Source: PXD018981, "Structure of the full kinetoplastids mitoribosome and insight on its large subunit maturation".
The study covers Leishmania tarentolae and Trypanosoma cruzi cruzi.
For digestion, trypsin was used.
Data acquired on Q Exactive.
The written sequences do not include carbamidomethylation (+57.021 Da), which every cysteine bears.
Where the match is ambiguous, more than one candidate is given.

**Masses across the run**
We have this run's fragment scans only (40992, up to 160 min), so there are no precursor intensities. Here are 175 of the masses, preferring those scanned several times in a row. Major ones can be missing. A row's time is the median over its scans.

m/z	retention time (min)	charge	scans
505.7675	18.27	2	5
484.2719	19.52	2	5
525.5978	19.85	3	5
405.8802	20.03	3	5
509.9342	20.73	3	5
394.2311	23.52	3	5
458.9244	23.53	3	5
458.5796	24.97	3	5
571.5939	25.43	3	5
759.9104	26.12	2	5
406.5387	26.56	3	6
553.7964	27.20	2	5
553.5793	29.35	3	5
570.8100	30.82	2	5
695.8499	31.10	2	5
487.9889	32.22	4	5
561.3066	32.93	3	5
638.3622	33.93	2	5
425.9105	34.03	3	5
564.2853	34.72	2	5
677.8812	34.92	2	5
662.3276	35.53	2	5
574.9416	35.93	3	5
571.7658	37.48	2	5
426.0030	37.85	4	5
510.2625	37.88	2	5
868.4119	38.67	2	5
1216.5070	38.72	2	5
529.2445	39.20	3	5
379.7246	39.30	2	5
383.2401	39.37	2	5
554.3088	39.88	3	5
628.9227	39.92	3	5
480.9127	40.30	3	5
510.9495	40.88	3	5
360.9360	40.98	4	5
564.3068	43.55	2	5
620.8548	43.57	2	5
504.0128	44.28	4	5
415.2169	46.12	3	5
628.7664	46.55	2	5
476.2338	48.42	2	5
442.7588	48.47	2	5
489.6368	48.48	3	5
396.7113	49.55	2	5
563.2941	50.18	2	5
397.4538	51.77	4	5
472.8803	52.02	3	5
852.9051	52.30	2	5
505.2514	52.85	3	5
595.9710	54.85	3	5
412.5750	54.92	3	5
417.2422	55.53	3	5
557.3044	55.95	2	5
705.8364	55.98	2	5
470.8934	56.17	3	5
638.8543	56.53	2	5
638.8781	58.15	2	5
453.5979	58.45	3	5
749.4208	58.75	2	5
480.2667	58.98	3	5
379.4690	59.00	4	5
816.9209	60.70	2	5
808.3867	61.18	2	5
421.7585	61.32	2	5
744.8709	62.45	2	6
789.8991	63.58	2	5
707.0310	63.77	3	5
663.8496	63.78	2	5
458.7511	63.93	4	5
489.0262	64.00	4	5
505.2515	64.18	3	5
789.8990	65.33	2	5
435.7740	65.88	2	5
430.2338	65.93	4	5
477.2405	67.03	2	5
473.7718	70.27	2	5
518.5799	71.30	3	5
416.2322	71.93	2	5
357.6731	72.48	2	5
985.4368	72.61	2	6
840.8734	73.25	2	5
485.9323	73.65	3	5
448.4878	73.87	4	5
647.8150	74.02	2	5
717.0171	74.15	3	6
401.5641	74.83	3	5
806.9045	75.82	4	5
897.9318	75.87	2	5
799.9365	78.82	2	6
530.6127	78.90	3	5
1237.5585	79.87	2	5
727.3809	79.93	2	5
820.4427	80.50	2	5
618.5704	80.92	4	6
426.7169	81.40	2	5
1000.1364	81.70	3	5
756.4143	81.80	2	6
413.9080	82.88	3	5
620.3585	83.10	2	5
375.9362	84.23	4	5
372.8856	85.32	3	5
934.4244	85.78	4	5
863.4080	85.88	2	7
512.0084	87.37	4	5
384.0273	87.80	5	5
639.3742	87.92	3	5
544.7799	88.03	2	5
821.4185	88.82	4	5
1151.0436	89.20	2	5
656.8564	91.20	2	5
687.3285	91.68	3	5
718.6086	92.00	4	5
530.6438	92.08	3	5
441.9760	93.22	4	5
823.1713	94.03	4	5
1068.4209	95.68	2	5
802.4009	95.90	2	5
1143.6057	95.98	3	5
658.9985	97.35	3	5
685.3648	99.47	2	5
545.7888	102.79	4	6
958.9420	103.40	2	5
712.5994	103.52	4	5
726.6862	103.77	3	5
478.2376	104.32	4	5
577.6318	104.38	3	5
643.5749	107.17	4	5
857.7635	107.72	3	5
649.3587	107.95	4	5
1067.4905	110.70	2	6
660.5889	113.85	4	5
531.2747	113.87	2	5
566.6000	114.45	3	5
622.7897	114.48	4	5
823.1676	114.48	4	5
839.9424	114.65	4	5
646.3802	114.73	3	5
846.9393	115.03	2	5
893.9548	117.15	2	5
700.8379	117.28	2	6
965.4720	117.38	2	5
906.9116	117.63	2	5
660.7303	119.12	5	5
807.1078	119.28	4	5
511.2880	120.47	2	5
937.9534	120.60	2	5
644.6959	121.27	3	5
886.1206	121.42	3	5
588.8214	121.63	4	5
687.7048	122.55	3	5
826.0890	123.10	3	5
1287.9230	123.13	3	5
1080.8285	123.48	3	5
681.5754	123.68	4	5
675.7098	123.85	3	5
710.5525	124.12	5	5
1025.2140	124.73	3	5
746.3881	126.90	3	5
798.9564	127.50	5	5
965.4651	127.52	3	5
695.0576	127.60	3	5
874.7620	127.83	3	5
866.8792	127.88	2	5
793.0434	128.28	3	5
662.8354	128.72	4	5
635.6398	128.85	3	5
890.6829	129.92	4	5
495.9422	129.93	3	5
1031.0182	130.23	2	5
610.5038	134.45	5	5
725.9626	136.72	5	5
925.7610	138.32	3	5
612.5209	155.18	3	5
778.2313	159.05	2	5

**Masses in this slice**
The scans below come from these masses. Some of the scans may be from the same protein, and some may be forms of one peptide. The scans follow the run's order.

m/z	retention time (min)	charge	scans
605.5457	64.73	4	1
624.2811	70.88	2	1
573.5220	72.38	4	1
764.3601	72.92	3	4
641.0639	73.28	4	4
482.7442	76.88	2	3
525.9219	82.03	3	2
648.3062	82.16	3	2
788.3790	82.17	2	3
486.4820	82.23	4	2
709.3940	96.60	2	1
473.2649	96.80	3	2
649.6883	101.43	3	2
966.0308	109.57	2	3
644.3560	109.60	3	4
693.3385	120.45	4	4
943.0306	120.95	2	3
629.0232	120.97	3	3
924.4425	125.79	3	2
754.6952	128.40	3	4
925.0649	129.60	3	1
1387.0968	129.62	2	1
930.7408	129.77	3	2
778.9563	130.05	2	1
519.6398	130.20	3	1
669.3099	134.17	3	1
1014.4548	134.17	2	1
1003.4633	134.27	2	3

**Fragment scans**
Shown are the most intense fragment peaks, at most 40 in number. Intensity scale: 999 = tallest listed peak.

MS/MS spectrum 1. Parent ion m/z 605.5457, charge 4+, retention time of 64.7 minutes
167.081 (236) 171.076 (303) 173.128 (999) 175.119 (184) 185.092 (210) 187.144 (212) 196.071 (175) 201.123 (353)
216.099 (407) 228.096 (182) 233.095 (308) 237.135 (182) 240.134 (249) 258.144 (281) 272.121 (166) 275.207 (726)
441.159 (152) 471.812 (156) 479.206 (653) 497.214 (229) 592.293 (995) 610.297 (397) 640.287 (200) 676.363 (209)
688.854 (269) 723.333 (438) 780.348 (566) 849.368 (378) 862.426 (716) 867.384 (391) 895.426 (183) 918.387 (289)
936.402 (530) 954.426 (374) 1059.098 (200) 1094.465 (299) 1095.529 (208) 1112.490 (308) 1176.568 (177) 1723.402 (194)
Fragment assignments: 173.128 [int SL-CO] | 201.123 [int SL] | 216.099 [int NT] | 233.095 [a2] | 237.135 [int VH] | 240.134 [int EK-H2O] | 258.144 [int EK] | 275.207 [y2] | 479.206 [b4-H2O] | 497.214 [b4] | 592.293 [b5-H2O] | 610.297 [b5] | 676.363 [y6] | 688.854 [y13^2+] | 723.333 [b6-H2O] | 780.348 [b7-H2O] | 862.426 [y8] | 867.384 [b8-H2O] | 954.426 [b9-H2O] | 1112.490 [b11-H2O] | 1176.568 [y11]
Shortlist:
- EMVHLMGSSASLGEKGEGNTEKK (90%)
From: Uncharacterized protein (LtaPh_1706900, A0A640KEJ8)

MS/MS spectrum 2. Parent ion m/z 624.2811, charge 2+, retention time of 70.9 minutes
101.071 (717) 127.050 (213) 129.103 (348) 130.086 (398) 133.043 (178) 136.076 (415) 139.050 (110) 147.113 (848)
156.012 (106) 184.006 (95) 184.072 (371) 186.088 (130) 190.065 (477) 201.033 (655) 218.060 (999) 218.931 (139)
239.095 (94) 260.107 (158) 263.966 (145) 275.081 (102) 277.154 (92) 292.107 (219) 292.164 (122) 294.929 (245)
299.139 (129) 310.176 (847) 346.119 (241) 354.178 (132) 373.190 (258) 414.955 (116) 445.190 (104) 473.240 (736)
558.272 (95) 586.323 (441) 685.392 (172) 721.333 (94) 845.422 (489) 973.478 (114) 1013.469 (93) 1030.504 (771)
Fragment assignments: 101.071 [Q immonium] | 129.103 [y1-H2O] | 130.086 [y1-NH3] | 133.043 [C(cam) immonium] | 136.076 [Y immonium] | 147.113 [y1] | 186.088 [int GQ] | 190.065 [a2] | 218.060 [b2] | 260.107 [int CV] | 275.081 [b3] | 277.154 [int LY] | 292.164 [y2-H2O] | 310.176 [y2] | 346.119 [int CGQ] | 373.190 [int CVL] | 445.190 [int GQCV] | 473.240 [y3] | 586.323 [y4] | 685.392 [y5] | 845.422 [y6] | 973.478 [y7] | 1013.469 [y8-NH3] | 1030.504 [y8]
Shortlist:
- GCGQCVLYYK (99%)
From: Peptidyl-prolyl cis-trans isomerase (LtaPh_2214200, A0A640KGD5)

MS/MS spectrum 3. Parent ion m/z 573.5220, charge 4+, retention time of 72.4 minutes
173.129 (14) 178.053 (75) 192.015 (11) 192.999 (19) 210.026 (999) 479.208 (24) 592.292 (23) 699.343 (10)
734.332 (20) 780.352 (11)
Fragment assignments: 479.208 [b4-H2O] | 592.292 [b5-H2O] | 734.332 [y7] | 780.352 [b7-H2O]
Shortlist:
- EMVHLMGSSASLGEKGEGNTEK (60%)
From: Uncharacterized protein (LtaPh_1706900, A0A640KEJ8), if the peptide is right

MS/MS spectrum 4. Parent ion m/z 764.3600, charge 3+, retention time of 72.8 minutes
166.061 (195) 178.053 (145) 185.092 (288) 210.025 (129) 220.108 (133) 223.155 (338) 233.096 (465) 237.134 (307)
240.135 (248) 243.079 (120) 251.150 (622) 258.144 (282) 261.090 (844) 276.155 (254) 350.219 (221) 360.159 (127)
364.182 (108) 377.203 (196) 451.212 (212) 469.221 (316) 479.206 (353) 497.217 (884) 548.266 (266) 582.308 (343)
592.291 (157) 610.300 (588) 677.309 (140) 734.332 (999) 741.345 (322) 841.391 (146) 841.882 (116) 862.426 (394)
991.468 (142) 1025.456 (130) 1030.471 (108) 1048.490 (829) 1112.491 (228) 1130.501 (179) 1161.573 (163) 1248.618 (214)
Against scan 1, this peptide measures about 128.10 Da lighter. The peaks in common include scan 1's b4 and b5. Moved by the same mass: scan 1's y6 to 548.266 (y5 here), y8 to 734.332 (y7 here), y11 to 1048.490 (y10 here).
Fragment assignments: 223.155 [int HL-CO] | 233.096 [a2] | 237.134 [int VH] | 243.079 [b2-H2O] | 251.150 [int HL] | 258.144 [y2-H2O] | 261.090 [b2] | 276.155 [y2] | 350.219 [int VHL] | 360.159 [b3] | 377.203 [y3] | 469.221 [a4] | 479.206 [b4-H2O] | 497.217 [b4] | 548.266 [y5] | 582.308 [a5] | 592.291 [b5-H2O] | 610.300 [b5] | 677.309 [y6] | 734.332 [y7] | 741.345 [b6] | 841.391 [y17^2+] | 862.426 [y8] | 991.468 [y9] | 1025.456 [b10-H2O] | 1030.471 [y10-H2O] | 1048.490 [y10] | 1112.491 [b11-H2O] | 1130.501 [b11] | 1161.573 [y11]
Shortlist:
- EMVHLMGSSASLGEKGEGNTEK (99%)
From: Uncharacterized protein (LtaPh_1706900, A0A640KEJ8)

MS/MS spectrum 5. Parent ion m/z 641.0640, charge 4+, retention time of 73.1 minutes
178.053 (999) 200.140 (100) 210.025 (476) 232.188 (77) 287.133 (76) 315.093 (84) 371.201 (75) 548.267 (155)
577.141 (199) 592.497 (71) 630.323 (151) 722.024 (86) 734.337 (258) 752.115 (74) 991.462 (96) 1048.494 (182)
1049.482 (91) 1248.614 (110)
Against scan 4, this peptide measures about 270.17 Da heavier. The peaks in common include that scan's y5, y7, y9 and y10. Shifted by that mass: that scan's b3 to 630.323 (b6 here).
Fragment assignments: 548.267 [y5] | 630.323 [b6] | 734.337 [y7] | 991.462 [y9] | 1048.494 [y10] | 1248.614 [y12]
Shortlist:
- AAKEMVHLMGSSASLGEKGEGNTEK (90%)
From: Uncharacterized protein (LtaPh_1706900, A0A640KEJ8)

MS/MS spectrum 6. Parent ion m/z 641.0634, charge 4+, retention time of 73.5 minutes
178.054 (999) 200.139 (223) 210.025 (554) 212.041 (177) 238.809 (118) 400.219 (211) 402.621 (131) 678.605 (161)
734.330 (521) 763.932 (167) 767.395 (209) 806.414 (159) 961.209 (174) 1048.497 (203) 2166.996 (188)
Relative to scan 4, the neutral mass is about 270.17 Da heavier. Shared peaks include scan 4's y7 and y10. Shifted by that mass: that scan's b4 to 767.395 (b7 here).
Fragment assignments: 400.219 [b4] | 734.330 [y7] | 767.395 [b7] | 1048.497 [y10] | 2166.996 [b22-H2O]
Shortlist:
- AAKEMVHLMGSSASLGEKGEGNTEK (60%)
From: Uncharacterized protein (LtaPh_1706900, A0A640KEJ8), if the peptide is right

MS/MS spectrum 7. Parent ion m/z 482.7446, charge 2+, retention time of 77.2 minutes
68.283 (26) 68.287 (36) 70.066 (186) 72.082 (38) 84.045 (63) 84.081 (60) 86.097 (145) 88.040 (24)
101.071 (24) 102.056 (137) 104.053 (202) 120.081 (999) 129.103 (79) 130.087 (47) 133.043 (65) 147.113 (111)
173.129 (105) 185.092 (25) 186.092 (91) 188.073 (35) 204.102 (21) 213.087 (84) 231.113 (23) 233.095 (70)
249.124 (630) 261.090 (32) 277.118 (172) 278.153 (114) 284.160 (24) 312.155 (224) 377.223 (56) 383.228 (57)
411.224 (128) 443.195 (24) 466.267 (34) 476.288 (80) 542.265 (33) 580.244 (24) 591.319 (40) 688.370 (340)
Fragment assignments: 70.066 [P immonium] | 72.082 [V immonium] | 84.045 [E-H2O immonium] | 84.081 [K-NH3 immonium] | 88.040 [D immonium] | 102.056 [E immonium] | 104.053 [M immonium] | 120.081 [F immonium] | 129.103 [y1-H2O] | 130.087 [y1-NH3] | 147.113 [y1] | 185.092 [int PD-CO] | 213.087 [int PD] | 249.124 [a2] | 277.118 [b2] | 278.153 [y2] | 312.155 [int PDV] | 377.223 [y3] | 411.224 [int PDVV] | 476.288 [y4] | 542.265 [int PDVVM] | 591.319 [y5] | 688.370 [y6]
Shortlist:
- FEPDVVMK (99%)
From: Uncharacterized protein (LtaPh_1706900, A0A640KEJ8)

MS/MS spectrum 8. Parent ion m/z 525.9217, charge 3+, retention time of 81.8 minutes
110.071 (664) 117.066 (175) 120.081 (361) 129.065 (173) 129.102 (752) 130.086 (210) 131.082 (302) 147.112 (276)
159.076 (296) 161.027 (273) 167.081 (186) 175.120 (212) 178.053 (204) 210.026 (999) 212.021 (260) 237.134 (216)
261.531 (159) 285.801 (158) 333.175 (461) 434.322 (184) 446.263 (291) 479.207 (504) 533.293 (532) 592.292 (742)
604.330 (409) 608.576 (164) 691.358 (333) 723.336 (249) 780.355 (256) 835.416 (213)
Against scan 4, this peptide measures about 715.31 Da lighter. Moved by the same mass: scan 4's y8 to 147.112 (y1 here), y10 to 333.175 (y3 here), y11 to 446.263 (y4 here).
Fragment assignments: 110.071 [H immonium] | 129.102 [y1-H2O] | 130.086 [y1-NH3] | 131.082 [int SA-CO] | 147.112 [y1] | 159.076 [int SA] | 237.134 [int VH] | 333.175 [y3] | 446.263 [y4] | 479.207 [b4-H2O] | 533.293 [y5] | 592.292 [b5-H2O] | 604.330 [y6] | 691.358 [y7] | 723.336 [b6-H2O] | 780.355 [b7-H2O] | 835.416 [y9]
Shortlist:
- EMVHLMGSSASLGEK (99%)
From: Uncharacterized protein (LtaPh_1706900, A0A640KEJ8)

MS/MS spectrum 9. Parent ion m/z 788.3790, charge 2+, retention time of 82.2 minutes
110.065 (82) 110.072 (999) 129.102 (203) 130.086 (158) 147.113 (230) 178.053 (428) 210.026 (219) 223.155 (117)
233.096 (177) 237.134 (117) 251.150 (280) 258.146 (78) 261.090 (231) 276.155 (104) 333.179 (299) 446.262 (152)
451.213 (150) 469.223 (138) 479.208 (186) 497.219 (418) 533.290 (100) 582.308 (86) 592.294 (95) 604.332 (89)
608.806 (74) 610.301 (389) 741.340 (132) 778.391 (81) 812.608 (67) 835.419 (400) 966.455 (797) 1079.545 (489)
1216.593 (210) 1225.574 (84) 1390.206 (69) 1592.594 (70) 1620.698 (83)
The same neutral mass as scan 8, at another charge and at about the same time. Shared peaks include that scan's y1, y3, y4, y5, y6 and y9.
Fragment assignments: 110.072 [H immonium] | 129.102 [y1-H2O] | 130.086 [y1-NH3] | 147.113 [y1] | 223.155 [int HL-CO] | 233.096 [a2] | 237.134 [int VH] | 251.150 [int HL] | 258.146 [y2-H2O] | 261.090 [b2] | 276.155 [y2] | 333.179 [y3] | 446.262 [y4] | 469.223 [a4] | 479.208 [b4-H2O] | 497.219 [b4] | 533.290 [y5] | 582.308 [a5] | 592.294 [b5-H2O] | 604.332 [y6] | 608.806 [y12^2+] | 610.301 [b5] | 741.340 [b6] | 778.391 [y8] | 835.419 [y9] | 966.455 [y10] | 1079.545 [y11] | 1216.593 [y12] | 1225.574 [b12-H2O]
Shortlist:
- EMVHLMGSSASLGEK (99%)
From: Uncharacterized protein (LtaPh_1706900, A0A640KEJ8)

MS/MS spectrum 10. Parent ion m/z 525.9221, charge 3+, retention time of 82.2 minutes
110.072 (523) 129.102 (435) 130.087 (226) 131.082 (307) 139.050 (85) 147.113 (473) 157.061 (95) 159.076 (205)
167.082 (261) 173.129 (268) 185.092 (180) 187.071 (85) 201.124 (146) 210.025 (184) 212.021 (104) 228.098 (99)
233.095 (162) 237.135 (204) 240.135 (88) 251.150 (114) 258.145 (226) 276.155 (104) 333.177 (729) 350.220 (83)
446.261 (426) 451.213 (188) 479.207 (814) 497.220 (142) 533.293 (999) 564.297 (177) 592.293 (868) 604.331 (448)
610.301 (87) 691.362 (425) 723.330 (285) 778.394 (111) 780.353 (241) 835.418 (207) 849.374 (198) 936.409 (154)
Same neutral mass as scan 9, at another charge and at about the same time. The peaks in common include that scan's y1, y2, y3, y4, y5, y6, y8 and y9.
Fragment assignments: 110.072 [H immonium] | 129.102 [y1-H2O] | 130.087 [y1-NH3] | 131.082 [int SA-CO] | 147.113 [y1] | 159.076 [int SA] | 173.129 [int SL-CO] | 187.071 [int GE] | 201.124 [int SL] | 233.095 [a2] | 237.135 [int VH] | 251.150 [int HL] | 258.145 [y2-H2O] | 276.155 [y2] | 333.177 [y3] | 350.220 [int VHL] | 446.261 [y4] | 479.207 [b4-H2O] | 497.220 [b4] | 533.293 [y5] | 592.293 [b5-H2O] | 604.331 [y6] | 610.301 [b5] | 691.362 [y7] | 723.330 [b6-H2O] | 778.394 [y8] | 780.353 [b7-H2O] | 835.418 [y9]
Shortlist:
- EMVHLMGSSASLGEK (99%)
From: Uncharacterized protein (LtaPh_1706900, A0A640KEJ8)

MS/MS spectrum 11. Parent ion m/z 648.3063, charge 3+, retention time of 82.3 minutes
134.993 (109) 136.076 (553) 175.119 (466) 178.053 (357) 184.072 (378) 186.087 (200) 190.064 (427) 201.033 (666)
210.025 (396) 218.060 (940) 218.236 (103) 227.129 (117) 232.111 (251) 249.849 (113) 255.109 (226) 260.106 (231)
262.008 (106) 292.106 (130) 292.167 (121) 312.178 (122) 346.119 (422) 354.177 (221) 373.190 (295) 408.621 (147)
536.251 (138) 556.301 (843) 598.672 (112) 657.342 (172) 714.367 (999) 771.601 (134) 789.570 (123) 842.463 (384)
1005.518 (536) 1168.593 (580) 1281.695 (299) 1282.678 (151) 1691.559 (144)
Compared with scan 2, this peptide measures about 695.35 Da heavier. Shared peaks include that scan's b2. Moved by the same mass: that scan's y1 to 842.463 (y7 here), y2 to 1005.518 (y8 here), y3 to 1168.593 (y9 here), y4 to 1281.695 (y10 here).
Fragment assignments: 136.076 [Y immonium] | 175.119 [y1] | 186.087 [int GQ] | 190.064 [a2] | 218.060 [b2] | 232.111 [int CV-CO] | 260.106 [int CV] | 292.167 [int YK] | 312.178 [y2] | 346.119 [int CGQ] | 373.190 [int CVL] | 536.251 [int CVLY] | 556.301 [y4] | 657.342 [y5] | 714.367 [y6] | 842.463 [y7] | 1005.518 [y8] | 1168.593 [y9] | 1281.695 [y10]
Shortlist:
- GCGQCVLYYKGTPFHR (99%)
From: Peptidyl-prolyl cis-trans isomerase (LtaPh_2214200, A0A640KGD5)

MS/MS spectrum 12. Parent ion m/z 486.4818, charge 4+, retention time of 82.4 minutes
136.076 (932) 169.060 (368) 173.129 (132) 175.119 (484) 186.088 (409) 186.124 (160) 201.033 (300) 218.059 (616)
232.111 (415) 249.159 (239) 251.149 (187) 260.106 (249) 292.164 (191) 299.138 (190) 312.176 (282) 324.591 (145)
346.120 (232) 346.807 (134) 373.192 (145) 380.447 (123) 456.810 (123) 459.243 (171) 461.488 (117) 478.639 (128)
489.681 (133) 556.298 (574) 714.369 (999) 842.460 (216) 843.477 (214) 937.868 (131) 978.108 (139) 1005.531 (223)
The same neutral mass as scan 11, in a different charge state and at about the same time. The peaks in common include scan 11's b2, y1, y2, y4, y6, y7 and y8.
Fragment assignments: 136.076 [Y immonium] | 175.119 [y1] | 186.088 [int GQ] | 186.124 [int KG] | 218.059 [b2] | 232.111 [int CV-CO] | 260.106 [int CV] | 292.164 [int YK] | 312.176 [y2] | 346.120 [int CGQ] | 373.192 [int CVL] | 459.243 [y3] | 556.298 [y4] | 714.369 [y6] | 842.460 [y7] | 1005.531 [y8]
Shortlist:
- GCGQCVLYYKGTPFHR (99%)
From: Peptidyl-prolyl cis-trans isomerase (LtaPh_2214200, A0A640KGD5)

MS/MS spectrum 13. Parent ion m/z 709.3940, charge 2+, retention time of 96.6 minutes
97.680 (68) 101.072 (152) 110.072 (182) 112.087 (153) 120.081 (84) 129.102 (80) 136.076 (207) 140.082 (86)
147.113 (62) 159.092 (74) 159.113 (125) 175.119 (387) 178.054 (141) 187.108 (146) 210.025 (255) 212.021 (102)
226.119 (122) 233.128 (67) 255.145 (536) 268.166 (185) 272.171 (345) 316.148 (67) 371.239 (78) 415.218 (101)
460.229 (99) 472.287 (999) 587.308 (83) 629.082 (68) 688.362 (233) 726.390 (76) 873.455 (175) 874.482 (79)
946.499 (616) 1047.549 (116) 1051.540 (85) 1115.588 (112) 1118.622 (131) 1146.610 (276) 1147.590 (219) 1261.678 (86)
Fragment assignments: 112.087 [R-NH3 immonium] | 120.081 [F immonium] | 159.113 [a2] | 175.119 [y1] | 187.108 [b2] | 255.145 [y2-NH3] | 268.166 [b3-H2O] | 272.171 [y2] | 316.148 [int SVE] | 371.239 [y3] | 415.218 [b4] | 472.287 [y4] | 726.390 [y6-NH3] | 873.455 [y7-NH3] | 946.499 [b8] | 1047.549 [b9] | 1115.588 [y9-NH3] | 1118.622 [a10] | 1146.610 [b10]
Shortlist:
- VSVELFRDTVPR (99%)
From: Peptidyl-prolyl cis-trans isomerase (LtaPh_2214200, A0A640KGD5)

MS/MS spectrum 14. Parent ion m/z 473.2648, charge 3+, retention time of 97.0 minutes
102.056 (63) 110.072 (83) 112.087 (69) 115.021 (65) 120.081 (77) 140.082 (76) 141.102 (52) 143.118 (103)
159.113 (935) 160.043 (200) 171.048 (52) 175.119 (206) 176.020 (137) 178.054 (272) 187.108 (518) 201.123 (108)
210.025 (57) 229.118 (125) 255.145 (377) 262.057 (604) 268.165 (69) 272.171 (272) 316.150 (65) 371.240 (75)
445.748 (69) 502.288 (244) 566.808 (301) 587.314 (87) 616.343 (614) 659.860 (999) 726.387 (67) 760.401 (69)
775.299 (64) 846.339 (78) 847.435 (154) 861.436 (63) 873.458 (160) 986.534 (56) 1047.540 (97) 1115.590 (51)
Same neutral mass as scan 13, at another charge and at about the same time. Shared peaks include that scan's b2, b9, y1, y2 and y3.
Fragment assignments: 102.056 [E immonium] | 112.087 [R-NH3 immonium] | 120.081 [F immonium] | 159.113 [a2] | 175.119 [y1] | 187.108 [b2] | 201.123 [int TV] | 229.118 [int VE] | 255.145 [y2-NH3] | 268.165 [b3-H2O] | 272.171 [y2] | 316.150 [int SVE] | 371.240 [y3] | 445.748 [y7^2+] | 502.288 [y8^2+] | 566.808 [y9^2+] | 587.314 [y5] | 616.343 [y10^2+] | 659.860 [y11^2+] | 726.387 [y6-NH3] | 873.458 [y7-NH3] | 986.534 [y8-NH3] | 1047.540 [b9] | 1115.590 [y9-NH3]
Shortlist:
- VSVELFRDTVPR (99%)
From: Peptidyl-prolyl cis-trans isomerase (LtaPh_2214200, A0A640KGD5)

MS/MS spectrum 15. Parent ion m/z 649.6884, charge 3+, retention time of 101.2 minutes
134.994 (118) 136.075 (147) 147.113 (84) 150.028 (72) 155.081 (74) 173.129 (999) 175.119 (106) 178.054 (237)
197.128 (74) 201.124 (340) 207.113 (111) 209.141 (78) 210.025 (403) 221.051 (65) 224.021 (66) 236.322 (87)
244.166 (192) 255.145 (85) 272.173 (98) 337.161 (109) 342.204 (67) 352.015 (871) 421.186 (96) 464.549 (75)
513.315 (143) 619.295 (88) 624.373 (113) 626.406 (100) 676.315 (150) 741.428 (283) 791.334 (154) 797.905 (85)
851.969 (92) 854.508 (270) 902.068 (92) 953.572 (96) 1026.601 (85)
Fragment assignments: 175.119 [y1] | 255.145 [y2-NH3] | 272.173 [y2] | 337.161 [b3] | 342.204 [int EVL] | 513.315 [y4] | 624.373 [int PGKEVL] | 626.406 [y5] | 741.428 [y6] | 854.508 [y7] | 953.572 [y8]
Shortlist:
- AQHVM[Oxidation]PGKEVLDLIQPR (98%)
From: Peptidyl-prolyl cis-trans isomerase (LtaPh_2214200, A0A640KGD5)

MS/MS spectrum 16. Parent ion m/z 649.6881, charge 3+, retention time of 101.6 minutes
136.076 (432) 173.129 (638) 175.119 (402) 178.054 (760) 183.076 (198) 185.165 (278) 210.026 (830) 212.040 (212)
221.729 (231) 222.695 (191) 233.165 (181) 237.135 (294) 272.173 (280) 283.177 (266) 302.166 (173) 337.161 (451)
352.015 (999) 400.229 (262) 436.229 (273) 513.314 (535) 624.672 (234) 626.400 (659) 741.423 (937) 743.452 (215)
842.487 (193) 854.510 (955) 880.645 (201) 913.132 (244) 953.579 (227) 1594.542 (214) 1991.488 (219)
The same precursor as scan 15 and at about the same time. Shared peaks include scan 15's b3, y1, y2, y4, y5, y6, y7 and y8.
Fragment assignments: 175.119 [y1] | 183.076 [b2-NH3] | 237.135 [int HV] | 272.173 [y2] | 283.177 [int PGK] | 337.161 [b3] | 400.229 [y3] | 436.229 [b4] | 513.314 [y4] | 626.400 [y5] | 741.423 [y6] | 854.510 [y7] | 953.579 [y8]
Shortlist:
- AQHVM[Oxidation]PGKEVLDLIQPR (98%)
From: Peptidyl-prolyl cis-trans isomerase (LtaPh_2214200, A0A640KGD5)

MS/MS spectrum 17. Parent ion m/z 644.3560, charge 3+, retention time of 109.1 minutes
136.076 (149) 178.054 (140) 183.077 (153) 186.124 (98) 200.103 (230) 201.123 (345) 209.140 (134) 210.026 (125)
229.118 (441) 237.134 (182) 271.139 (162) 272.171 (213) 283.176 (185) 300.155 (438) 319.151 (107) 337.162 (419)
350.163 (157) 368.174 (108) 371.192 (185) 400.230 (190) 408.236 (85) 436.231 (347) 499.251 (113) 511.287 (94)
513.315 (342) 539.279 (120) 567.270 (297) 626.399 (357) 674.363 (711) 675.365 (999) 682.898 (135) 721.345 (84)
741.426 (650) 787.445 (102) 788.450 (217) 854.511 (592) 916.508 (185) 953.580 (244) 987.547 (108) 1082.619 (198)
Against scan 16, this peptide measures about 16.00 Da lighter. Shared peaks include scan 16's b4, y2, y3, y4, y5, y6, y7 and y8.
Fragment assignments: 183.077 [b2-NH3] | 186.124 [int GK] | 200.103 [b2] | 209.140 [int HV-CO] | 237.134 [int HV] | 272.171 [y2] | 283.176 [int PGK] | 319.151 [b3-H2O] | 337.162 [b3] | 368.174 [int HVM] | 400.230 [y3] | 408.236 [a4] | 436.231 [b4] | 511.287 [int PGKEV] | 513.315 [y4] | 539.279 [b10^2+] | 567.270 [b5] | 626.399 [y5] | 682.898 [y12^2+] | 721.345 [b7] | 741.426 [y6] | 854.511 [y7] | 953.580 [y8] | 1082.619 [y9]
Shortlist:
- AQHVMPGKEVLDLIQPR (99%)
From: Peptidyl-prolyl cis-trans isomerase (LtaPh_2214200, A0A640KGD5)
Likely co-fragmented peptide: DLAAQIPPTFGR/2 at m/z 643.35, with 229.118 [b2] | 300.155 [b3] | 371.192 [b4] | 499.251 [b5] | 674.363 [y6] | 787.445 [y7]

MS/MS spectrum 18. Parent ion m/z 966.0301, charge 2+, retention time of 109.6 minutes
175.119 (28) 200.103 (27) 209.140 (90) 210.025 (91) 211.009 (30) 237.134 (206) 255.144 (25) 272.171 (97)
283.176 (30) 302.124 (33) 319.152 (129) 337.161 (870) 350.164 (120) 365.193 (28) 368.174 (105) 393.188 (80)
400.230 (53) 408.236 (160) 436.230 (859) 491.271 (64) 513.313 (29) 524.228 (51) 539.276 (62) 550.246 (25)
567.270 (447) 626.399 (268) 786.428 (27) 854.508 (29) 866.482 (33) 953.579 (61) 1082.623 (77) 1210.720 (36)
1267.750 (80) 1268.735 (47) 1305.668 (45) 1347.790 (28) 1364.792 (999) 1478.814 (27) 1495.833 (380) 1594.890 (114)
The same neutral mass as scan 17, in a different charge state and at about the same time. Recurring here: that scan's b10^2+, y2, y3, y4, y5, y7, y8 and y9.
Fragment assignments: 175.119 [y1] | 200.103 [b2] | 209.140 [int HV-CO] | 237.134 [int HV] | 255.144 [y2-NH3] | 272.171 [y2] | 283.176 [int PGK] | 319.152 [b3-H2O] | 337.161 [b3] | 365.193 [int QHV] | 368.174 [int HVM] | 400.230 [y3] | 408.236 [a4] | 436.230 [b4] | 513.313 [y4] | 539.276 [b10^2+] | 550.246 [b5-NH3] | 567.270 [b5] | 626.399 [y5] | 854.508 [y7] | 866.482 [y15^2+] | 953.579 [y8] | 1082.623 [y9] | 1210.720 [y10] | 1267.750 [y11] | 1305.668 [b12] | 1364.792 [y12] | 1478.814 [y13-NH3] | 1495.833 [y13] | 1594.890 [y14]
Shortlist:
- AQHVMPGKEVLDLIQPR (99%)
From: Peptidyl-prolyl cis-trans isomerase (LtaPh_2214200, A0A640KGD5)

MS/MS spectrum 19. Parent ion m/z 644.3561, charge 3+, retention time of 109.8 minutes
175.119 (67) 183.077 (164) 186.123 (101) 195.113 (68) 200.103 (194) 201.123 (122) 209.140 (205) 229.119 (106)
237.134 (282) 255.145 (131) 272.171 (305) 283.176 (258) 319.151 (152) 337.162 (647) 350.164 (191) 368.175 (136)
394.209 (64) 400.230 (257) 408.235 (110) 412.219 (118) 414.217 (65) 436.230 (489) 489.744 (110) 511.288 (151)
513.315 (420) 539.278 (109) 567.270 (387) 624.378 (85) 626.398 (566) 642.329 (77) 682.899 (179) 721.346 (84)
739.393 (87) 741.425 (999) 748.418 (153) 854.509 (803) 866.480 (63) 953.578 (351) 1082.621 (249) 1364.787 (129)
The same precursor as scan 17. Shared peaks include that scan's y3, y4, y5, y6, y7, y8, y9 and y12^2+.
Fragment assignments: 175.119 [y1] | 183.077 [b2-NH3] | 186.123 [int GK] | 200.103 [b2] | 201.123 [int EV-CO] | 209.140 [int HV-CO] | 229.119 [int EV] | 237.134 [int HV] | 255.145 [y2-NH3] | 272.171 [y2] | 283.176 [int PGK] | 319.151 [b3-H2O] | 337.162 [b3] | 368.175 [int HVM] | 400.230 [y3] | 408.235 [a4] | 412.219 [int PGKE] | 414.217 [int MPGK] | 436.230 [b4] | 489.744 [b9^2+] | 511.288 [int PGKEV] | 513.315 [y4] | 539.278 [b10^2+] | 567.270 [b5] | 626.398 [y5] | 682.899 [y12^2+] | 721.346 [b7] | 741.425 [y6] | 748.418 [y13^2+] | 854.509 [y7] | 866.480 [y15^2+] | 953.578 [y8] | 1082.621 [y9] | 1364.787 [y12]
Shortlist:
- AQHVMPGKEVLDLIQPR (99%)
From: Peptidyl-prolyl cis-trans isomerase (LtaPh_2214200, A0A640KGD5)

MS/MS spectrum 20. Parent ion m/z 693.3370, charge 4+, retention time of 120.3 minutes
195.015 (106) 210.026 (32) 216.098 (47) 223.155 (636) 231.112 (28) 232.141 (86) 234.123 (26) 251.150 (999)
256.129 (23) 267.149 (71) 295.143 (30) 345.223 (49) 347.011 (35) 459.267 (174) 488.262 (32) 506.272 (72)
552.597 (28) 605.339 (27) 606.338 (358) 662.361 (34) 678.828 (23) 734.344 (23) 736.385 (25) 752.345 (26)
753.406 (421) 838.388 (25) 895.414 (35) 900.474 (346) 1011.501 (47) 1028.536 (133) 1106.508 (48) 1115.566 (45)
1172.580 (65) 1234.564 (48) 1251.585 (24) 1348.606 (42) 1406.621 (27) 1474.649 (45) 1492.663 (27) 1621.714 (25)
Fragment assignments: 216.098 [int SQ] | 223.155 [a2] | 232.141 [y2] | 251.150 [b2] | 256.129 [int PGT] | 267.149 [int FF-CO] | 295.143 [int FF] | 345.223 [y3] | 459.267 [y4] | 488.262 [b5-H2O] | 506.272 [b5] | 552.597 [b17^3+] | 605.339 [b6] | 606.338 [y5] | 662.361 [b7] | 678.828 [b14^2+] | 734.344 [b15-NH3^2+] | 736.385 [y6-NH3] | 753.406 [y6] | 900.474 [y7] | 1011.501 [y8-NH3] | 1028.536 [y8] | 1115.566 [y9] | 1172.580 [y10] | 1251.585 [y24-H2O^2+]
Shortlist:
- HLPGTVGMAHSGPNQNGSQFFFNLGR (99%)
From: Peptidyl-prolyl cis-trans isomerase (LtaPh_2214200, A0A640KGD5)

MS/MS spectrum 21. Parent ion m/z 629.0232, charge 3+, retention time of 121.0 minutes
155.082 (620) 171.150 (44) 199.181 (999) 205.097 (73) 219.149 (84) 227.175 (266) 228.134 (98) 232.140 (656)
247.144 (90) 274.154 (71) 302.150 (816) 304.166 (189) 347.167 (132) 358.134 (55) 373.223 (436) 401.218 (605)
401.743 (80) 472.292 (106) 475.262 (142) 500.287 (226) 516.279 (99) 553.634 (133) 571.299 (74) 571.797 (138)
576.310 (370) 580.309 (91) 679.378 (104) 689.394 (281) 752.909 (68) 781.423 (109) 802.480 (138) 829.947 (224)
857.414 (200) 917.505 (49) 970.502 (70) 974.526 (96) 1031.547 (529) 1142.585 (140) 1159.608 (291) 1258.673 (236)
Fragment assignments: 155.082 [int PG] | 199.181 [a2] | 205.097 [int GF] | 219.149 [int FV-CO] | 227.175 [b2] | 228.134 [int VQ] | 232.140 [y2] | 247.144 [int FV] | 302.150 [int PGF] | 304.166 [int GFV] | 347.167 [y3] | 358.134 [int QGGD] | 401.218 [int PGFV] | 401.743 [y7^2+] | 475.262 [y4] | 500.287 [int PGFVV] | 516.279 [y10^2+] | 553.634 [y16^3+] | 571.299 [y11-H2O^2+] | 571.797 [y11-NH3^2+] | 576.310 [y5] | 580.309 [y11^2+] | 679.378 [y13^2+] | 689.394 [y6] | 752.909 [y14^2+] | 781.423 [y15^2+] | 802.480 [y7] | 829.947 [y16^2+] | 917.505 [y8] | 974.526 [y9] | 1031.547 [y10] | 1142.585 [y11-NH3] | 1159.608 [y11] | 1258.673 [y12]
Shortlist:
- IIPGFVVQGGDILTKDGR (99%)
From: Peptidyl-prolyl cis-trans isomerase (LtaPh_2214200, A0A640KGD5)

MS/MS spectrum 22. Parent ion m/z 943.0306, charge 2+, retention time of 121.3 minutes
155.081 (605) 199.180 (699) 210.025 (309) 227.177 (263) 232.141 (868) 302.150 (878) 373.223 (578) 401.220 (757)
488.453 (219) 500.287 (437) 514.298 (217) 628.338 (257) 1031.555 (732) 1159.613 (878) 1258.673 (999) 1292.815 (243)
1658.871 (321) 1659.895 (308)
The same neutral mass as scan 21, at another charge and at about the same time. Shared peaks include that scan's b2, y2, y10, y11 and y12.
Fragment assignments: 155.081 [int PG] | 199.180 [a2] | 227.177 [b2] | 232.141 [y2] | 302.150 [int PGF] | 401.220 [int PGFV] | 500.287 [int PGFVV] | 1031.555 [y10] | 1159.613 [y11] | 1258.673 [y12] | 1658.871 [y16]
Shortlist:
- IIPGFVVQGGDILTKDGR (90%)
From: Peptidyl-prolyl cis-trans isomerase (LtaPh_2214200, A0A640KGD5)

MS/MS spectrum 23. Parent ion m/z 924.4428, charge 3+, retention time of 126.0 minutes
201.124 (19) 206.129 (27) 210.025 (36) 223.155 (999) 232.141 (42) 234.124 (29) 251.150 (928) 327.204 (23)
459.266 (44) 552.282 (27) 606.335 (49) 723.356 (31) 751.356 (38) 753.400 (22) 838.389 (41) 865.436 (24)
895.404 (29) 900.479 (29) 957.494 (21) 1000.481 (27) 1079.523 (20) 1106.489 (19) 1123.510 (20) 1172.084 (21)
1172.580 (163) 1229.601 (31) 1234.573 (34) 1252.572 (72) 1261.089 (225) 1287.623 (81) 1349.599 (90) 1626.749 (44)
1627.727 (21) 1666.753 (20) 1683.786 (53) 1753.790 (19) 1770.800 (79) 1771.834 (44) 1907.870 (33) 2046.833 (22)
Compared with scan 20, this peptide measures about 0.99 Da heavier. Shared peaks include that scan's b2, y2, y4, y5, y6, y7 and y10.
Fragment assignments: 201.124 [int TV] | 223.155 [a2] | 232.141 [y2] | 251.150 [b2] | 459.266 [y4] | 606.335 [y5] | 753.400 [y6] | 900.479 [y7] | 1172.580 [y10] | 1252.572 [y24-NH3^2+] | 1261.089 [y24^2+] | 1287.623 [y11] | 1626.749 [y14] | 1666.753 [y15-NH3] | 1683.786 [y15] | 1753.790 [y16-NH3] | 1770.800 [y16] | 1907.870 [y17]
Shortlist:
- HLPGTVGMAHSGPNQN[Deamidated]GSQFFFNLGR (90%)
From: Peptidyl-prolyl cis-trans isomerase (LtaPh_2214200, A0A640KGD5)

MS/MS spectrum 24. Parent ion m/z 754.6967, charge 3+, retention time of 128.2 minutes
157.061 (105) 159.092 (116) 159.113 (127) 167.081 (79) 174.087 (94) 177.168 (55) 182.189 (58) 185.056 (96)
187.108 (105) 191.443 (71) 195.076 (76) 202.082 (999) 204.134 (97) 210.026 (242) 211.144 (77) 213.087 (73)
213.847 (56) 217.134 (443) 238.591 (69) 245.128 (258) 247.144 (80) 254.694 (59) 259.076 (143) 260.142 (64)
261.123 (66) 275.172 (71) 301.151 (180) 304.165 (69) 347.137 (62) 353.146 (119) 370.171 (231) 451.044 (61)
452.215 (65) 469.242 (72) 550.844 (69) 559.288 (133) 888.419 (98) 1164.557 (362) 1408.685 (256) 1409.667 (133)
Fragment assignments: 174.087 [a2] | 185.056 [b2-NH3] | 187.108 [y2-NH3] | 202.082 [b2] | 204.134 [y2] | 213.087 [int PD] | 217.134 [int PF-CO] | 245.128 [int PF] | 247.144 [int VF] | 261.123 [int YP] | 275.172 [y3] | 301.151 [b3] | 304.165 [int VFG] | 370.171 [b4-H2O] | 469.242 [b5-H2O] | 888.419 [y16^2+] | 1164.557 [y11] | 1408.685 [y13]
Shortlist:
- SNVSVFGYPFPDESFEGKAGK (90%)
From: Peptidyl-prolyl cis-trans isomerase (LtaPh_2214200, A0A640KGD5)

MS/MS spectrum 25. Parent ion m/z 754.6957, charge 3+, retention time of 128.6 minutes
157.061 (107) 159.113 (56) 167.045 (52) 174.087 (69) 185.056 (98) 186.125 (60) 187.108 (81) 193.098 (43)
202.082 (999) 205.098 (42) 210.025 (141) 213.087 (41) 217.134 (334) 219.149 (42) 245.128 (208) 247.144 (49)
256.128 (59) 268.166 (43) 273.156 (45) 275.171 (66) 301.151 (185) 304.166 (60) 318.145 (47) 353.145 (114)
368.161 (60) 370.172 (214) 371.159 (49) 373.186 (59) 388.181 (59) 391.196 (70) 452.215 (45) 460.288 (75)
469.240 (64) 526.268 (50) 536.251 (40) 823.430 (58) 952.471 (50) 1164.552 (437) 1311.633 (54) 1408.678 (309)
The same precursor as scan 24 and at about the same time. The peaks in common include scan 24's b2, b3, y3, y11 and y13.
Fragment assignments: 174.087 [a2] | 185.056 [b2-NH3] | 186.125 [y2-H2O] | 187.108 [y2-NH3] | 202.082 [b2] | 205.098 [int FG] | 213.087 [int PD] | 217.134 [int PF-CO] | 219.149 [int VF-CO] | 245.128 [int PF] | 247.144 [int VF] | 273.156 [a3] | 275.171 [y3] | 301.151 [b3] | 304.166 [int VFG] | 318.145 [int GYP] | 368.161 [int FGY] | 370.172 [b4-H2O] | 371.159 [b4-NH3] | 388.181 [b4] | 391.196 [int SVFG] | 460.288 [y5] | 469.240 [b5-H2O] | 823.430 [y8] | 952.471 [y9] | 1164.552 [y11] | 1311.633 [y12] | 1408.678 [y13]
Shortlist:
- SNVSVFGYPFPDESFEGKAGK (99%)
From: Peptidyl-prolyl cis-trans isomerase (LtaPh_2214200, A0A640KGD5)

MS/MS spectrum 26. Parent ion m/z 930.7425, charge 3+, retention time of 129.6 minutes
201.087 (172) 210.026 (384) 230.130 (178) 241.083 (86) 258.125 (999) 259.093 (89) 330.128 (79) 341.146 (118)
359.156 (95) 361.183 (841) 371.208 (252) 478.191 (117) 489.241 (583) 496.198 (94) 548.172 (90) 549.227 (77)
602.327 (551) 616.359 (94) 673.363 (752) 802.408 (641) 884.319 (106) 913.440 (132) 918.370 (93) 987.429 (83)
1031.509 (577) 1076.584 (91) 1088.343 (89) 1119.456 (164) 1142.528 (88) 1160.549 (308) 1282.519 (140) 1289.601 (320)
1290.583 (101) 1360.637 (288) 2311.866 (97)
Fragment assignments: 201.087 [int AE] | 230.130 [a2] | 241.083 [int EE-H2O] | 258.125 [b2] | 259.093 [int EE] | 330.128 [int AEE] | 341.146 [int ETQ-H2O] | 359.156 [int ETQ] | 361.183 [y3] | 371.208 [b3] | 489.241 [y4] | 602.327 [y5] | 673.363 [y6] | 802.408 [y7] | 913.440 [y8-NH3] | 918.370 [b8] | 1031.509 [y9] | 1119.456 [b11] | 1160.549 [y10] | 1282.519 [b12] | 1289.601 [y11] | 1360.637 [y12]
Shortlist:
- AWISDCGQSGGYM[Oxidation]AEETQEALQGER as its M+1 isotope (90%)
From: Peptidyl-prolyl cis-trans isomerase (LtaPh_2214200, A0A640KGD5)

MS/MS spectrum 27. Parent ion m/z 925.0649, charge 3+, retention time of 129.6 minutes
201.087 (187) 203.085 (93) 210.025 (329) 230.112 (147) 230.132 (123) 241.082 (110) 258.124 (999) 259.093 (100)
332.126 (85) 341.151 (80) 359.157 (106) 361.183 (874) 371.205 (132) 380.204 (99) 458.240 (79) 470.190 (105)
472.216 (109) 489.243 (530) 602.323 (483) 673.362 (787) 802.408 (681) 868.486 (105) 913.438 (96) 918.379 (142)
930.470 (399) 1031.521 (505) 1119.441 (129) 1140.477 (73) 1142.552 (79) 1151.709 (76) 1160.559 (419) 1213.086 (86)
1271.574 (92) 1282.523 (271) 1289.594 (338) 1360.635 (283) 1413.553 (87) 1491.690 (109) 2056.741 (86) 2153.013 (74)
Fragment assignments: 201.087 [int AE] | 203.085 [int MA] | 230.112 [int TQ] | 230.132 [a2] | 241.082 [int EE-H2O] | 258.124 [b2] | 259.093 [int EE] | 332.126 [int MAE] | 359.157 [int ETQ] | 361.183 [y3] | 371.205 [b3] | 458.240 [b4] | 472.216 [y4-NH3] | 489.243 [y4] | 602.323 [y5] | 673.362 [y6] | 802.408 [y7] | 913.438 [y8-NH3] | 918.379 [b8] | 930.470 [y8] | 1031.521 [y9] | 1119.441 [b11] | 1142.552 [y10-H2O] | 1160.559 [y10] | 1271.574 [y11-H2O] | 1282.523 [b12] | 1289.594 [y11] | 1360.635 [y12] | 1413.553 [b13] | 1491.690 [y13]
Shortlist:
- AWISDCGQSGGYMAEETQEALQGER (99%)
From: Peptidyl-prolyl cis-trans isomerase (LtaPh_2214200, A0A640KGD5)

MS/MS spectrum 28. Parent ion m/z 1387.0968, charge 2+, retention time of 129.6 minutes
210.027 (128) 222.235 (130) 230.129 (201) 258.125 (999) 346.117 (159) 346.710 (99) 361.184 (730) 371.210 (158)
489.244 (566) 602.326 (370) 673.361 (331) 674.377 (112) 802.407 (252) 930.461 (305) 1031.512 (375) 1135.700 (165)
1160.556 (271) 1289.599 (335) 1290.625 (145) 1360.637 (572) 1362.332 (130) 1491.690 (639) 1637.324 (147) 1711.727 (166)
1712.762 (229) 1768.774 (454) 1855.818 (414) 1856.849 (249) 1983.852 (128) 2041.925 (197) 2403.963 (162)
The same neutral mass as scan 27, in a different charge state and at about the same time. Recurring here: that scan's y6, y7, y8, y9, y10, y11, y12 and y13.
Fragment assignments: 230.129 [a2] | 258.125 [b2] | 346.117 [int CGQ] | 361.184 [y3] | 371.210 [b3] | 489.244 [y4] | 602.326 [y5] | 673.361 [y6] | 802.407 [y7] | 930.461 [y8] | 1031.512 [y9] | 1160.556 [y10] | 1289.599 [y11] | 1360.637 [y12] | 1491.690 [y13] | 1768.774 [y16] | 1855.818 [y17] | 1983.852 [y18]
Shortlist:
- AWISDCGQSGGYMAEETQEALQGER (99%)
From: Peptidyl-prolyl cis-trans isomerase (LtaPh_2214200, A0A640KGD5)

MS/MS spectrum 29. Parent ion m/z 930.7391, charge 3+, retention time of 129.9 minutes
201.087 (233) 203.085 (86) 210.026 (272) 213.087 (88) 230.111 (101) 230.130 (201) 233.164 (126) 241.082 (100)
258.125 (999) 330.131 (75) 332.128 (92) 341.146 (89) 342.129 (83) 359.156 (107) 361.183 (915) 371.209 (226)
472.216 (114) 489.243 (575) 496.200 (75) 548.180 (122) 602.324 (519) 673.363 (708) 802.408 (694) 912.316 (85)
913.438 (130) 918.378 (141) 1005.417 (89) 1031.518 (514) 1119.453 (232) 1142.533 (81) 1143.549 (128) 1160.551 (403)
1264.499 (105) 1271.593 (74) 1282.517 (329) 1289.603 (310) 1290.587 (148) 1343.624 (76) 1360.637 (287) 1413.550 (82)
Fragment assignments: 201.087 [int AE] | 230.130 [a2] | 258.125 [b2] | 330.131 [int AEE] | 341.146 [int ETQ-H2O] | 359.156 [int ETQ] | 361.183 [y3] | 371.209 [b3] | 472.216 [y4-NH3] | 489.243 [y4] | 602.324 [y5] | 673.363 [y6] | 802.408 [y7] | 913.438 [y8-NH3] | 918.378 [b8] | 1005.417 [b9] | 1031.518 [y9] | 1119.453 [b11] | 1142.533 [y10-H2O] | 1160.551 [y10] | 1264.499 [b12-H2O] | 1271.593 [y11-H2O] | 1282.517 [b12] | 1289.603 [y11] | 1343.624 [y12-NH3] | 1360.637 [y12]
Shortlist:
- AWISDCGQSGGYM[Oxidation]AEETQEALQGER as its M+1 isotope (90%)
From: Peptidyl-prolyl cis-trans isomerase (LtaPh_2214200, A0A640KGD5)

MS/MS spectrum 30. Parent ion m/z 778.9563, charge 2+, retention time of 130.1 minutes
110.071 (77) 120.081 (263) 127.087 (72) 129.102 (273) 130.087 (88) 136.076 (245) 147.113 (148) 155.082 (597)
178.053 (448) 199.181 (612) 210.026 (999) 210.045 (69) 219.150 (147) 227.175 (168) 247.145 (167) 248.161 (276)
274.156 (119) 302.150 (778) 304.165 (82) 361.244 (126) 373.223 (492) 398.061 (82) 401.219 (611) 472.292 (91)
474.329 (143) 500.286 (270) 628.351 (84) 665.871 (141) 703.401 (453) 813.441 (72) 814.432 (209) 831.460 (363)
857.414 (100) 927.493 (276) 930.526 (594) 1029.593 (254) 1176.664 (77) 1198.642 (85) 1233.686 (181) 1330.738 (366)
Relative to scan 22, the neutral mass is about 328.15 Da lighter. The peaks in common include scan 22's b2. Shifted by that mass: that scan's y10 to 703.401 (y7 here), y11 to 831.460 (y8 here), y12 to 930.526 (y9 here), y16 to 1330.738 (y13 here).
Fragment assignments: 120.081 [F immonium] | 127.087 [int PG-CO] | 129.102 [y1-H2O] | 130.087 [y1-NH3] | 147.113 [y1] | 155.082 [int PG] | 199.181 [a2] | 219.150 [int FV-CO] | 227.175 [b2] | 247.145 [int FV] | 248.161 [y2] | 302.150 [int PGF] | 304.165 [int GFV] | 361.244 [y3] | 401.219 [int PGFV] | 474.329 [y4] | 500.286 [int PGFVV] | 665.871 [y13^2+] | 703.401 [y7] | 813.441 [y8-H2O] | 814.432 [y8-NH3] | 831.460 [y8] | 930.526 [y9] | 1029.593 [y10] | 1176.664 [y11] | 1233.686 [y12] | 1330.738 [y13]
Shortlist:
- IIPGFVVQGGDILTK (99%)
From: Peptidyl-prolyl cis-trans isomerase (LtaPh_2214200, A0A640KGD5)

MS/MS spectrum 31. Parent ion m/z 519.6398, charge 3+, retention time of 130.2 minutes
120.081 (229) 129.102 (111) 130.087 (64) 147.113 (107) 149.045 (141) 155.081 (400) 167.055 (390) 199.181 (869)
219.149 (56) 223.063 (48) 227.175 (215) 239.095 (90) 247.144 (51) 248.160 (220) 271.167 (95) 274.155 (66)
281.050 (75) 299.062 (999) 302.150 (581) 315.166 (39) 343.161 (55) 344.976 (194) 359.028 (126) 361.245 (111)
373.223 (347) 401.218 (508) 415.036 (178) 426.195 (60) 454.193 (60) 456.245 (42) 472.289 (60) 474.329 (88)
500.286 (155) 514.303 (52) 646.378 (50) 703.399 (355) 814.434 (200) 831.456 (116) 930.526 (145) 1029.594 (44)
The same neutral mass as scan 30, at another charge and at about the same time. Shared peaks include scan 30's y1, y2, y3, y4, y7, y8, y9 and y10.
Fragment assignments: 120.081 [F immonium] | 129.102 [y1-H2O] | 130.087 [y1-NH3] | 147.113 [y1] | 199.181 [a2] | 227.175 [b2] | 248.160 [y2] | 302.150 [int PGF] | 343.161 [int GGDI] | 361.245 [y3] | 401.218 [int PGFV] | 474.329 [y4] | 500.286 [int PGFVV] | 646.378 [y6] | 703.399 [y7] | 814.434 [y8-NH3] | 831.456 [y8] | 930.526 [y9] | 1029.594 [y10]
Shortlist:
- IIPGFVVQGGDILTK (99%)
From: Peptidyl-prolyl cis-trans isomerase (LtaPh_2214200, A0A640KGD5)

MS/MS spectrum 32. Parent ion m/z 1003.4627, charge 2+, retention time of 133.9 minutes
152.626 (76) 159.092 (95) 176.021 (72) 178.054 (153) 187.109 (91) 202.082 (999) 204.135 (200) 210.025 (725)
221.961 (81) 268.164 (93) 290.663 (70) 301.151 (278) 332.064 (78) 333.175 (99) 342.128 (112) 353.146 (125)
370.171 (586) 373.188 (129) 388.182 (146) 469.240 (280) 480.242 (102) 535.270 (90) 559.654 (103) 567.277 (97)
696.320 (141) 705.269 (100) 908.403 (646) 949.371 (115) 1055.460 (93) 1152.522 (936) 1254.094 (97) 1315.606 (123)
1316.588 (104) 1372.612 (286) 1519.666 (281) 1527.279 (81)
Compared with scan 25, the neutral mass is about 256.15 Da lighter. Recurring here: that scan's b2, b3 and b4. Moved by the same mass: scan 25's y5 to 204.135 (y2 here), y8 to 567.277 (y5 here), y9 to 696.320 (y6 here), y11 to 908.403 (y8 here), y12 to 1055.460 (y9 here).
Fragment assignments: 187.109 [y2-NH3] | 202.082 [b2] | 204.135 [y2] | 301.151 [b3] | 333.175 [y3] | 342.128 [int PDE] | 370.171 [b4-H2O] | 388.182 [b4] | 469.240 [b5-H2O] | 480.242 [y4] | 567.277 [y5] | 696.320 [y6] | 705.269 [int PDESFE] | 908.403 [y8] | 1055.460 [y9] | 1152.522 [y10] | 1372.612 [y12] | 1519.666 [y13]
Shortlist:
- SNVSVFGYPFPDESFEGK (99%)
From: Peptidyl-prolyl cis-trans isomerase (LtaPh_2214200, A0A640KGD5)

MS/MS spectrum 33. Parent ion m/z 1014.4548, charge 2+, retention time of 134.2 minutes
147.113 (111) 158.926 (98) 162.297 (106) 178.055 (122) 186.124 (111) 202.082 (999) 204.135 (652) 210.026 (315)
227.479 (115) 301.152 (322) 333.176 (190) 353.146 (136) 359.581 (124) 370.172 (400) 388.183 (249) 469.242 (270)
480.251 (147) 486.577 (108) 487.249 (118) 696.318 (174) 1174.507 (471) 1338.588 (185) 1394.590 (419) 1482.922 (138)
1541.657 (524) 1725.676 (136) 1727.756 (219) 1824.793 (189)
Relative to scan 32, the neutral mass is about 21.98 Da heavier. Recurring here: that scan's b2, b3, b4, y2, y3, y4 and y6. Moved by the same mass: that scan's y10 to 1174.507, y12 to 1394.590, y13 to 1541.657.
Fragment assignments: 147.113 [y1] | 186.124 [y2-H2O] | 202.082 [b2] | 204.135 [y2] | 301.152 [b3] | 333.176 [y3] | 370.172 [b4-H2O] | 388.183 [b4] | 469.242 [b5-H2O] | 480.251 [y4] | 487.249 [b5] | 696.318 [y6] | 1174.507 [y10] | 1394.590 [y12] | 1541.657 [y13] | 1727.756 [y15] | 1824.793 [b16]
Shortlist:
- SNVSVFGYPFPDESFEGK, carrying a sodium ion in place of a proton (+21.982 Da) at an undetermined site (90%)
From: Peptidyl-prolyl cis-trans isomerase (LtaPh_2214200, A0A640KGD5)

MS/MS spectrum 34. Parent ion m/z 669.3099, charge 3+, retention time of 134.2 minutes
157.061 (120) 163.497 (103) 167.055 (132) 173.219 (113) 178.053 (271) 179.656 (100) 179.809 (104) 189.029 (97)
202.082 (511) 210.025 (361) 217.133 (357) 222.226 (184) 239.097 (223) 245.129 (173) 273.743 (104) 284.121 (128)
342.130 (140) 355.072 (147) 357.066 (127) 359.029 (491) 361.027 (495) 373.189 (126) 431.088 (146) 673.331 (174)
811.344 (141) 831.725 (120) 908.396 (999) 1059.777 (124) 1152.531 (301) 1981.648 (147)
Same neutral mass as scan 32, in a different charge state and at about the same time. Shared peaks include scan 32's b2, y8 and y10.
Fragment assignments: 202.082 [b2] | 284.121 [b3-NH3] | 342.130 [int PDE] | 673.331 [b7-H2O] | 811.344 [y7] | 908.396 [y8] | 1152.531 [y10]
Shortlist:
- SNVSVFGYPFPDESFEGK (60%)
From: Peptidyl-prolyl cis-trans isomerase (LtaPh_2214200, A0A640KGD5), if the peptide is right

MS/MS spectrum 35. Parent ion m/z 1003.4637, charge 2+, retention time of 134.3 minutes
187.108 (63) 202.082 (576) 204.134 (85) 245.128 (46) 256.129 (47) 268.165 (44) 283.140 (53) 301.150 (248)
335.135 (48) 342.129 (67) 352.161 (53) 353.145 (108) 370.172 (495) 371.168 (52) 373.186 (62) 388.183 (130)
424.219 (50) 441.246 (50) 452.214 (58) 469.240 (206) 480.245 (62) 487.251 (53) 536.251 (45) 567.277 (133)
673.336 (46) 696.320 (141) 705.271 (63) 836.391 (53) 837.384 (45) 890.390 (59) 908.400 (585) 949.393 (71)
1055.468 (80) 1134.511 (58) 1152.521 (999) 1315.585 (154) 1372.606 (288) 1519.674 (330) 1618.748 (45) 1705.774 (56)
The same precursor as scan 32 and at about the same time. The peaks in common include that scan's y4, y5, y6, y8, y9, y10, y12 and y13.
Fragment assignments: 187.108 [y2-NH3] | 202.082 [b2] | 204.134 [y2] | 245.128 [int PF] | 283.140 [b3-H2O] | 301.150 [b3] | 342.129 [int PDE] | 370.172 [b4-H2O] | 388.183 [b4] | 469.240 [b5-H2O] | 480.245 [y4] | 487.251 [b5] | 567.277 [y5] | 673.336 [b7-H2O] | 696.320 [y6] | 705.271 [int PDESFE] | 836.391 [b8-H2O] | 837.384 [b8-NH3] | 890.390 [y8-H2O] | 908.400 [y8] | 1055.468 [y9] | 1134.511 [y10-H2O] | 1152.521 [y10] | 1315.585 [y11] | 1372.606 [y12] | 1519.674 [y13] | 1618.748 [y14] | 1705.774 [y15]
Shortlist:
- SNVSVFGYPFPDESFEGK (99%)
From: Peptidyl-prolyl cis-trans isomerase (LtaPh_2214200, A0A640KGD5)

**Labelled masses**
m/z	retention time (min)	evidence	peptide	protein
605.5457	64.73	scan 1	EMVHLMGSSASLGEKGEGNTEKK	Uncharacterized protein (A0A640KEJ8)
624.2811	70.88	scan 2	GCGQCVLYYK	Peptidyl-prolyl cis-trans isomerase (A0A640KGD5)
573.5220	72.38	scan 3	EMVHLMGSSASLGEKGEGNTEK (uncertain)	Uncharacterized protein (A0A640KEJ8), if the peptide is right
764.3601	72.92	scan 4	EMVHLMGSSASLGEKGEGNTEK	Uncharacterized protein (A0A640KEJ8)
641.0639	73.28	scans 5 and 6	AAKEMVHLMGSSASLGEKGEGNTEK	Uncharacterized protein (A0A640KEJ8)
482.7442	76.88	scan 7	FEPDVVMK	Uncharacterized protein (A0A640KEJ8)
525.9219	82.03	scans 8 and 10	EMVHLMGSSASLGEK	Uncharacterized protein (A0A640KEJ8)
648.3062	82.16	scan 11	GCGQCVLYYKGTPFHR	Peptidyl-prolyl cis-trans isomerase (A0A640KGD5)
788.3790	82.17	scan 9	EMVHLMGSSASLGEK	Uncharacterized protein (A0A640KEJ8)
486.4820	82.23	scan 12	GCGQCVLYYKGTPFHR	Peptidyl-prolyl cis-trans isomerase (A0A640KGD5)
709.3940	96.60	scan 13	VSVELFRDTVPR	Peptidyl-prolyl cis-trans isomerase (A0A640KGD5)
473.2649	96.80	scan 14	VSVELFRDTVPR	Peptidyl-prolyl cis-trans isomerase (A0A640KGD5)
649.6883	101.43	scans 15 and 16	AQHVM[Oxidation]PGKEVLDLIQPR	Peptidyl-prolyl cis-trans isomerase (A0A640KGD5)
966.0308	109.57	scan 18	AQHVMPGKEVLDLIQPR	Peptidyl-prolyl cis-trans isomerase (A0A640KGD5)
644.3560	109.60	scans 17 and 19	AQHVMPGKEVLDLIQPR	Peptidyl-prolyl cis-trans isomerase (A0A640KGD5)
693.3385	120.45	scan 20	HLPGTVGMAHSGPNQNGSQFFFNLGR	Peptidyl-prolyl cis-trans isomerase (A0A640KGD5)
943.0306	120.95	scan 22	IIPGFVVQGGDILTKDGR	Peptidyl-prolyl cis-trans isomerase (A0A640KGD5)
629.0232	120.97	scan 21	IIPGFVVQGGDILTKDGR	Peptidyl-prolyl cis-trans isomerase (A0A640KGD5)
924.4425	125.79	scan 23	HLPGTVGMAHSGPNQN[Deamidated]GSQFFFNLGR	Peptidyl-prolyl cis-trans isomerase (A0A640KGD5)
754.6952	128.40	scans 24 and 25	SNVSVFGYPFPDESFEGKAGK	Peptidyl-prolyl cis-trans isomerase (A0A640KGD5)
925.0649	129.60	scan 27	AWISDCGQSGGYMAEETQEALQGER	Peptidyl-prolyl cis-trans isomerase (A0A640KGD5)
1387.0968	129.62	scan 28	AWISDCGQSGGYMAEETQEALQGER	Peptidyl-prolyl cis-trans isomerase (A0A640KGD5)
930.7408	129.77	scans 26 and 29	AWISDCGQSGGYM[Oxidation]AEETQEALQGER as its M+1 isotope	Peptidyl-prolyl cis-trans isomerase (A0A640KGD5)
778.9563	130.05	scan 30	IIPGFVVQGGDILTK	Peptidyl-prolyl cis-trans isomerase (A0A640KGD5)
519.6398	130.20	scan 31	IIPGFVVQGGDILTK	Peptidyl-prolyl cis-trans isomerase (A0A640KGD5)
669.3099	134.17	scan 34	SNVSVFGYPFPDESFEGK (uncertain)	Peptidyl-prolyl cis-trans isomerase (A0A640KGD5), if the peptide is right
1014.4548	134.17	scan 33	SNVSVFGYPFPDESFEGK + a sodium ion in place of a proton (+21.982 Da) (site open)	Peptidyl-prolyl cis-trans isomerase (A0A640KGD5)
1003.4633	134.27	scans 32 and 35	SNVSVFGYPFPDESFEGK	Peptidyl-prolyl cis-trans isomerase (A0A640KGD5)

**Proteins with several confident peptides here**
- Scans 1, 4, 5, 7, 8, 9 and 10: 5 peptides of Uncharacterized protein (LtaPh_1706900, A0A640KEJ8). These scans cover residues 367-374 and 380-405 of its 416 residues. Scans 3 and 6 may belong here too.
- Scans 2, 11, 12, 13, 14, 15, 16, 17, 18, 19, 20, 21, 22, 23, 24, 25, 26, 27, 28, 29, 30, 31, 32, 33 and 35: 10 peptides of Peptidyl-prolyl cis-trans isomerase (LtaPh_2214200, A0A640KGD5). These scans cover residues 43-54, 68-148 and 187-228 of its 229 residues. Scan 34 may belong here too.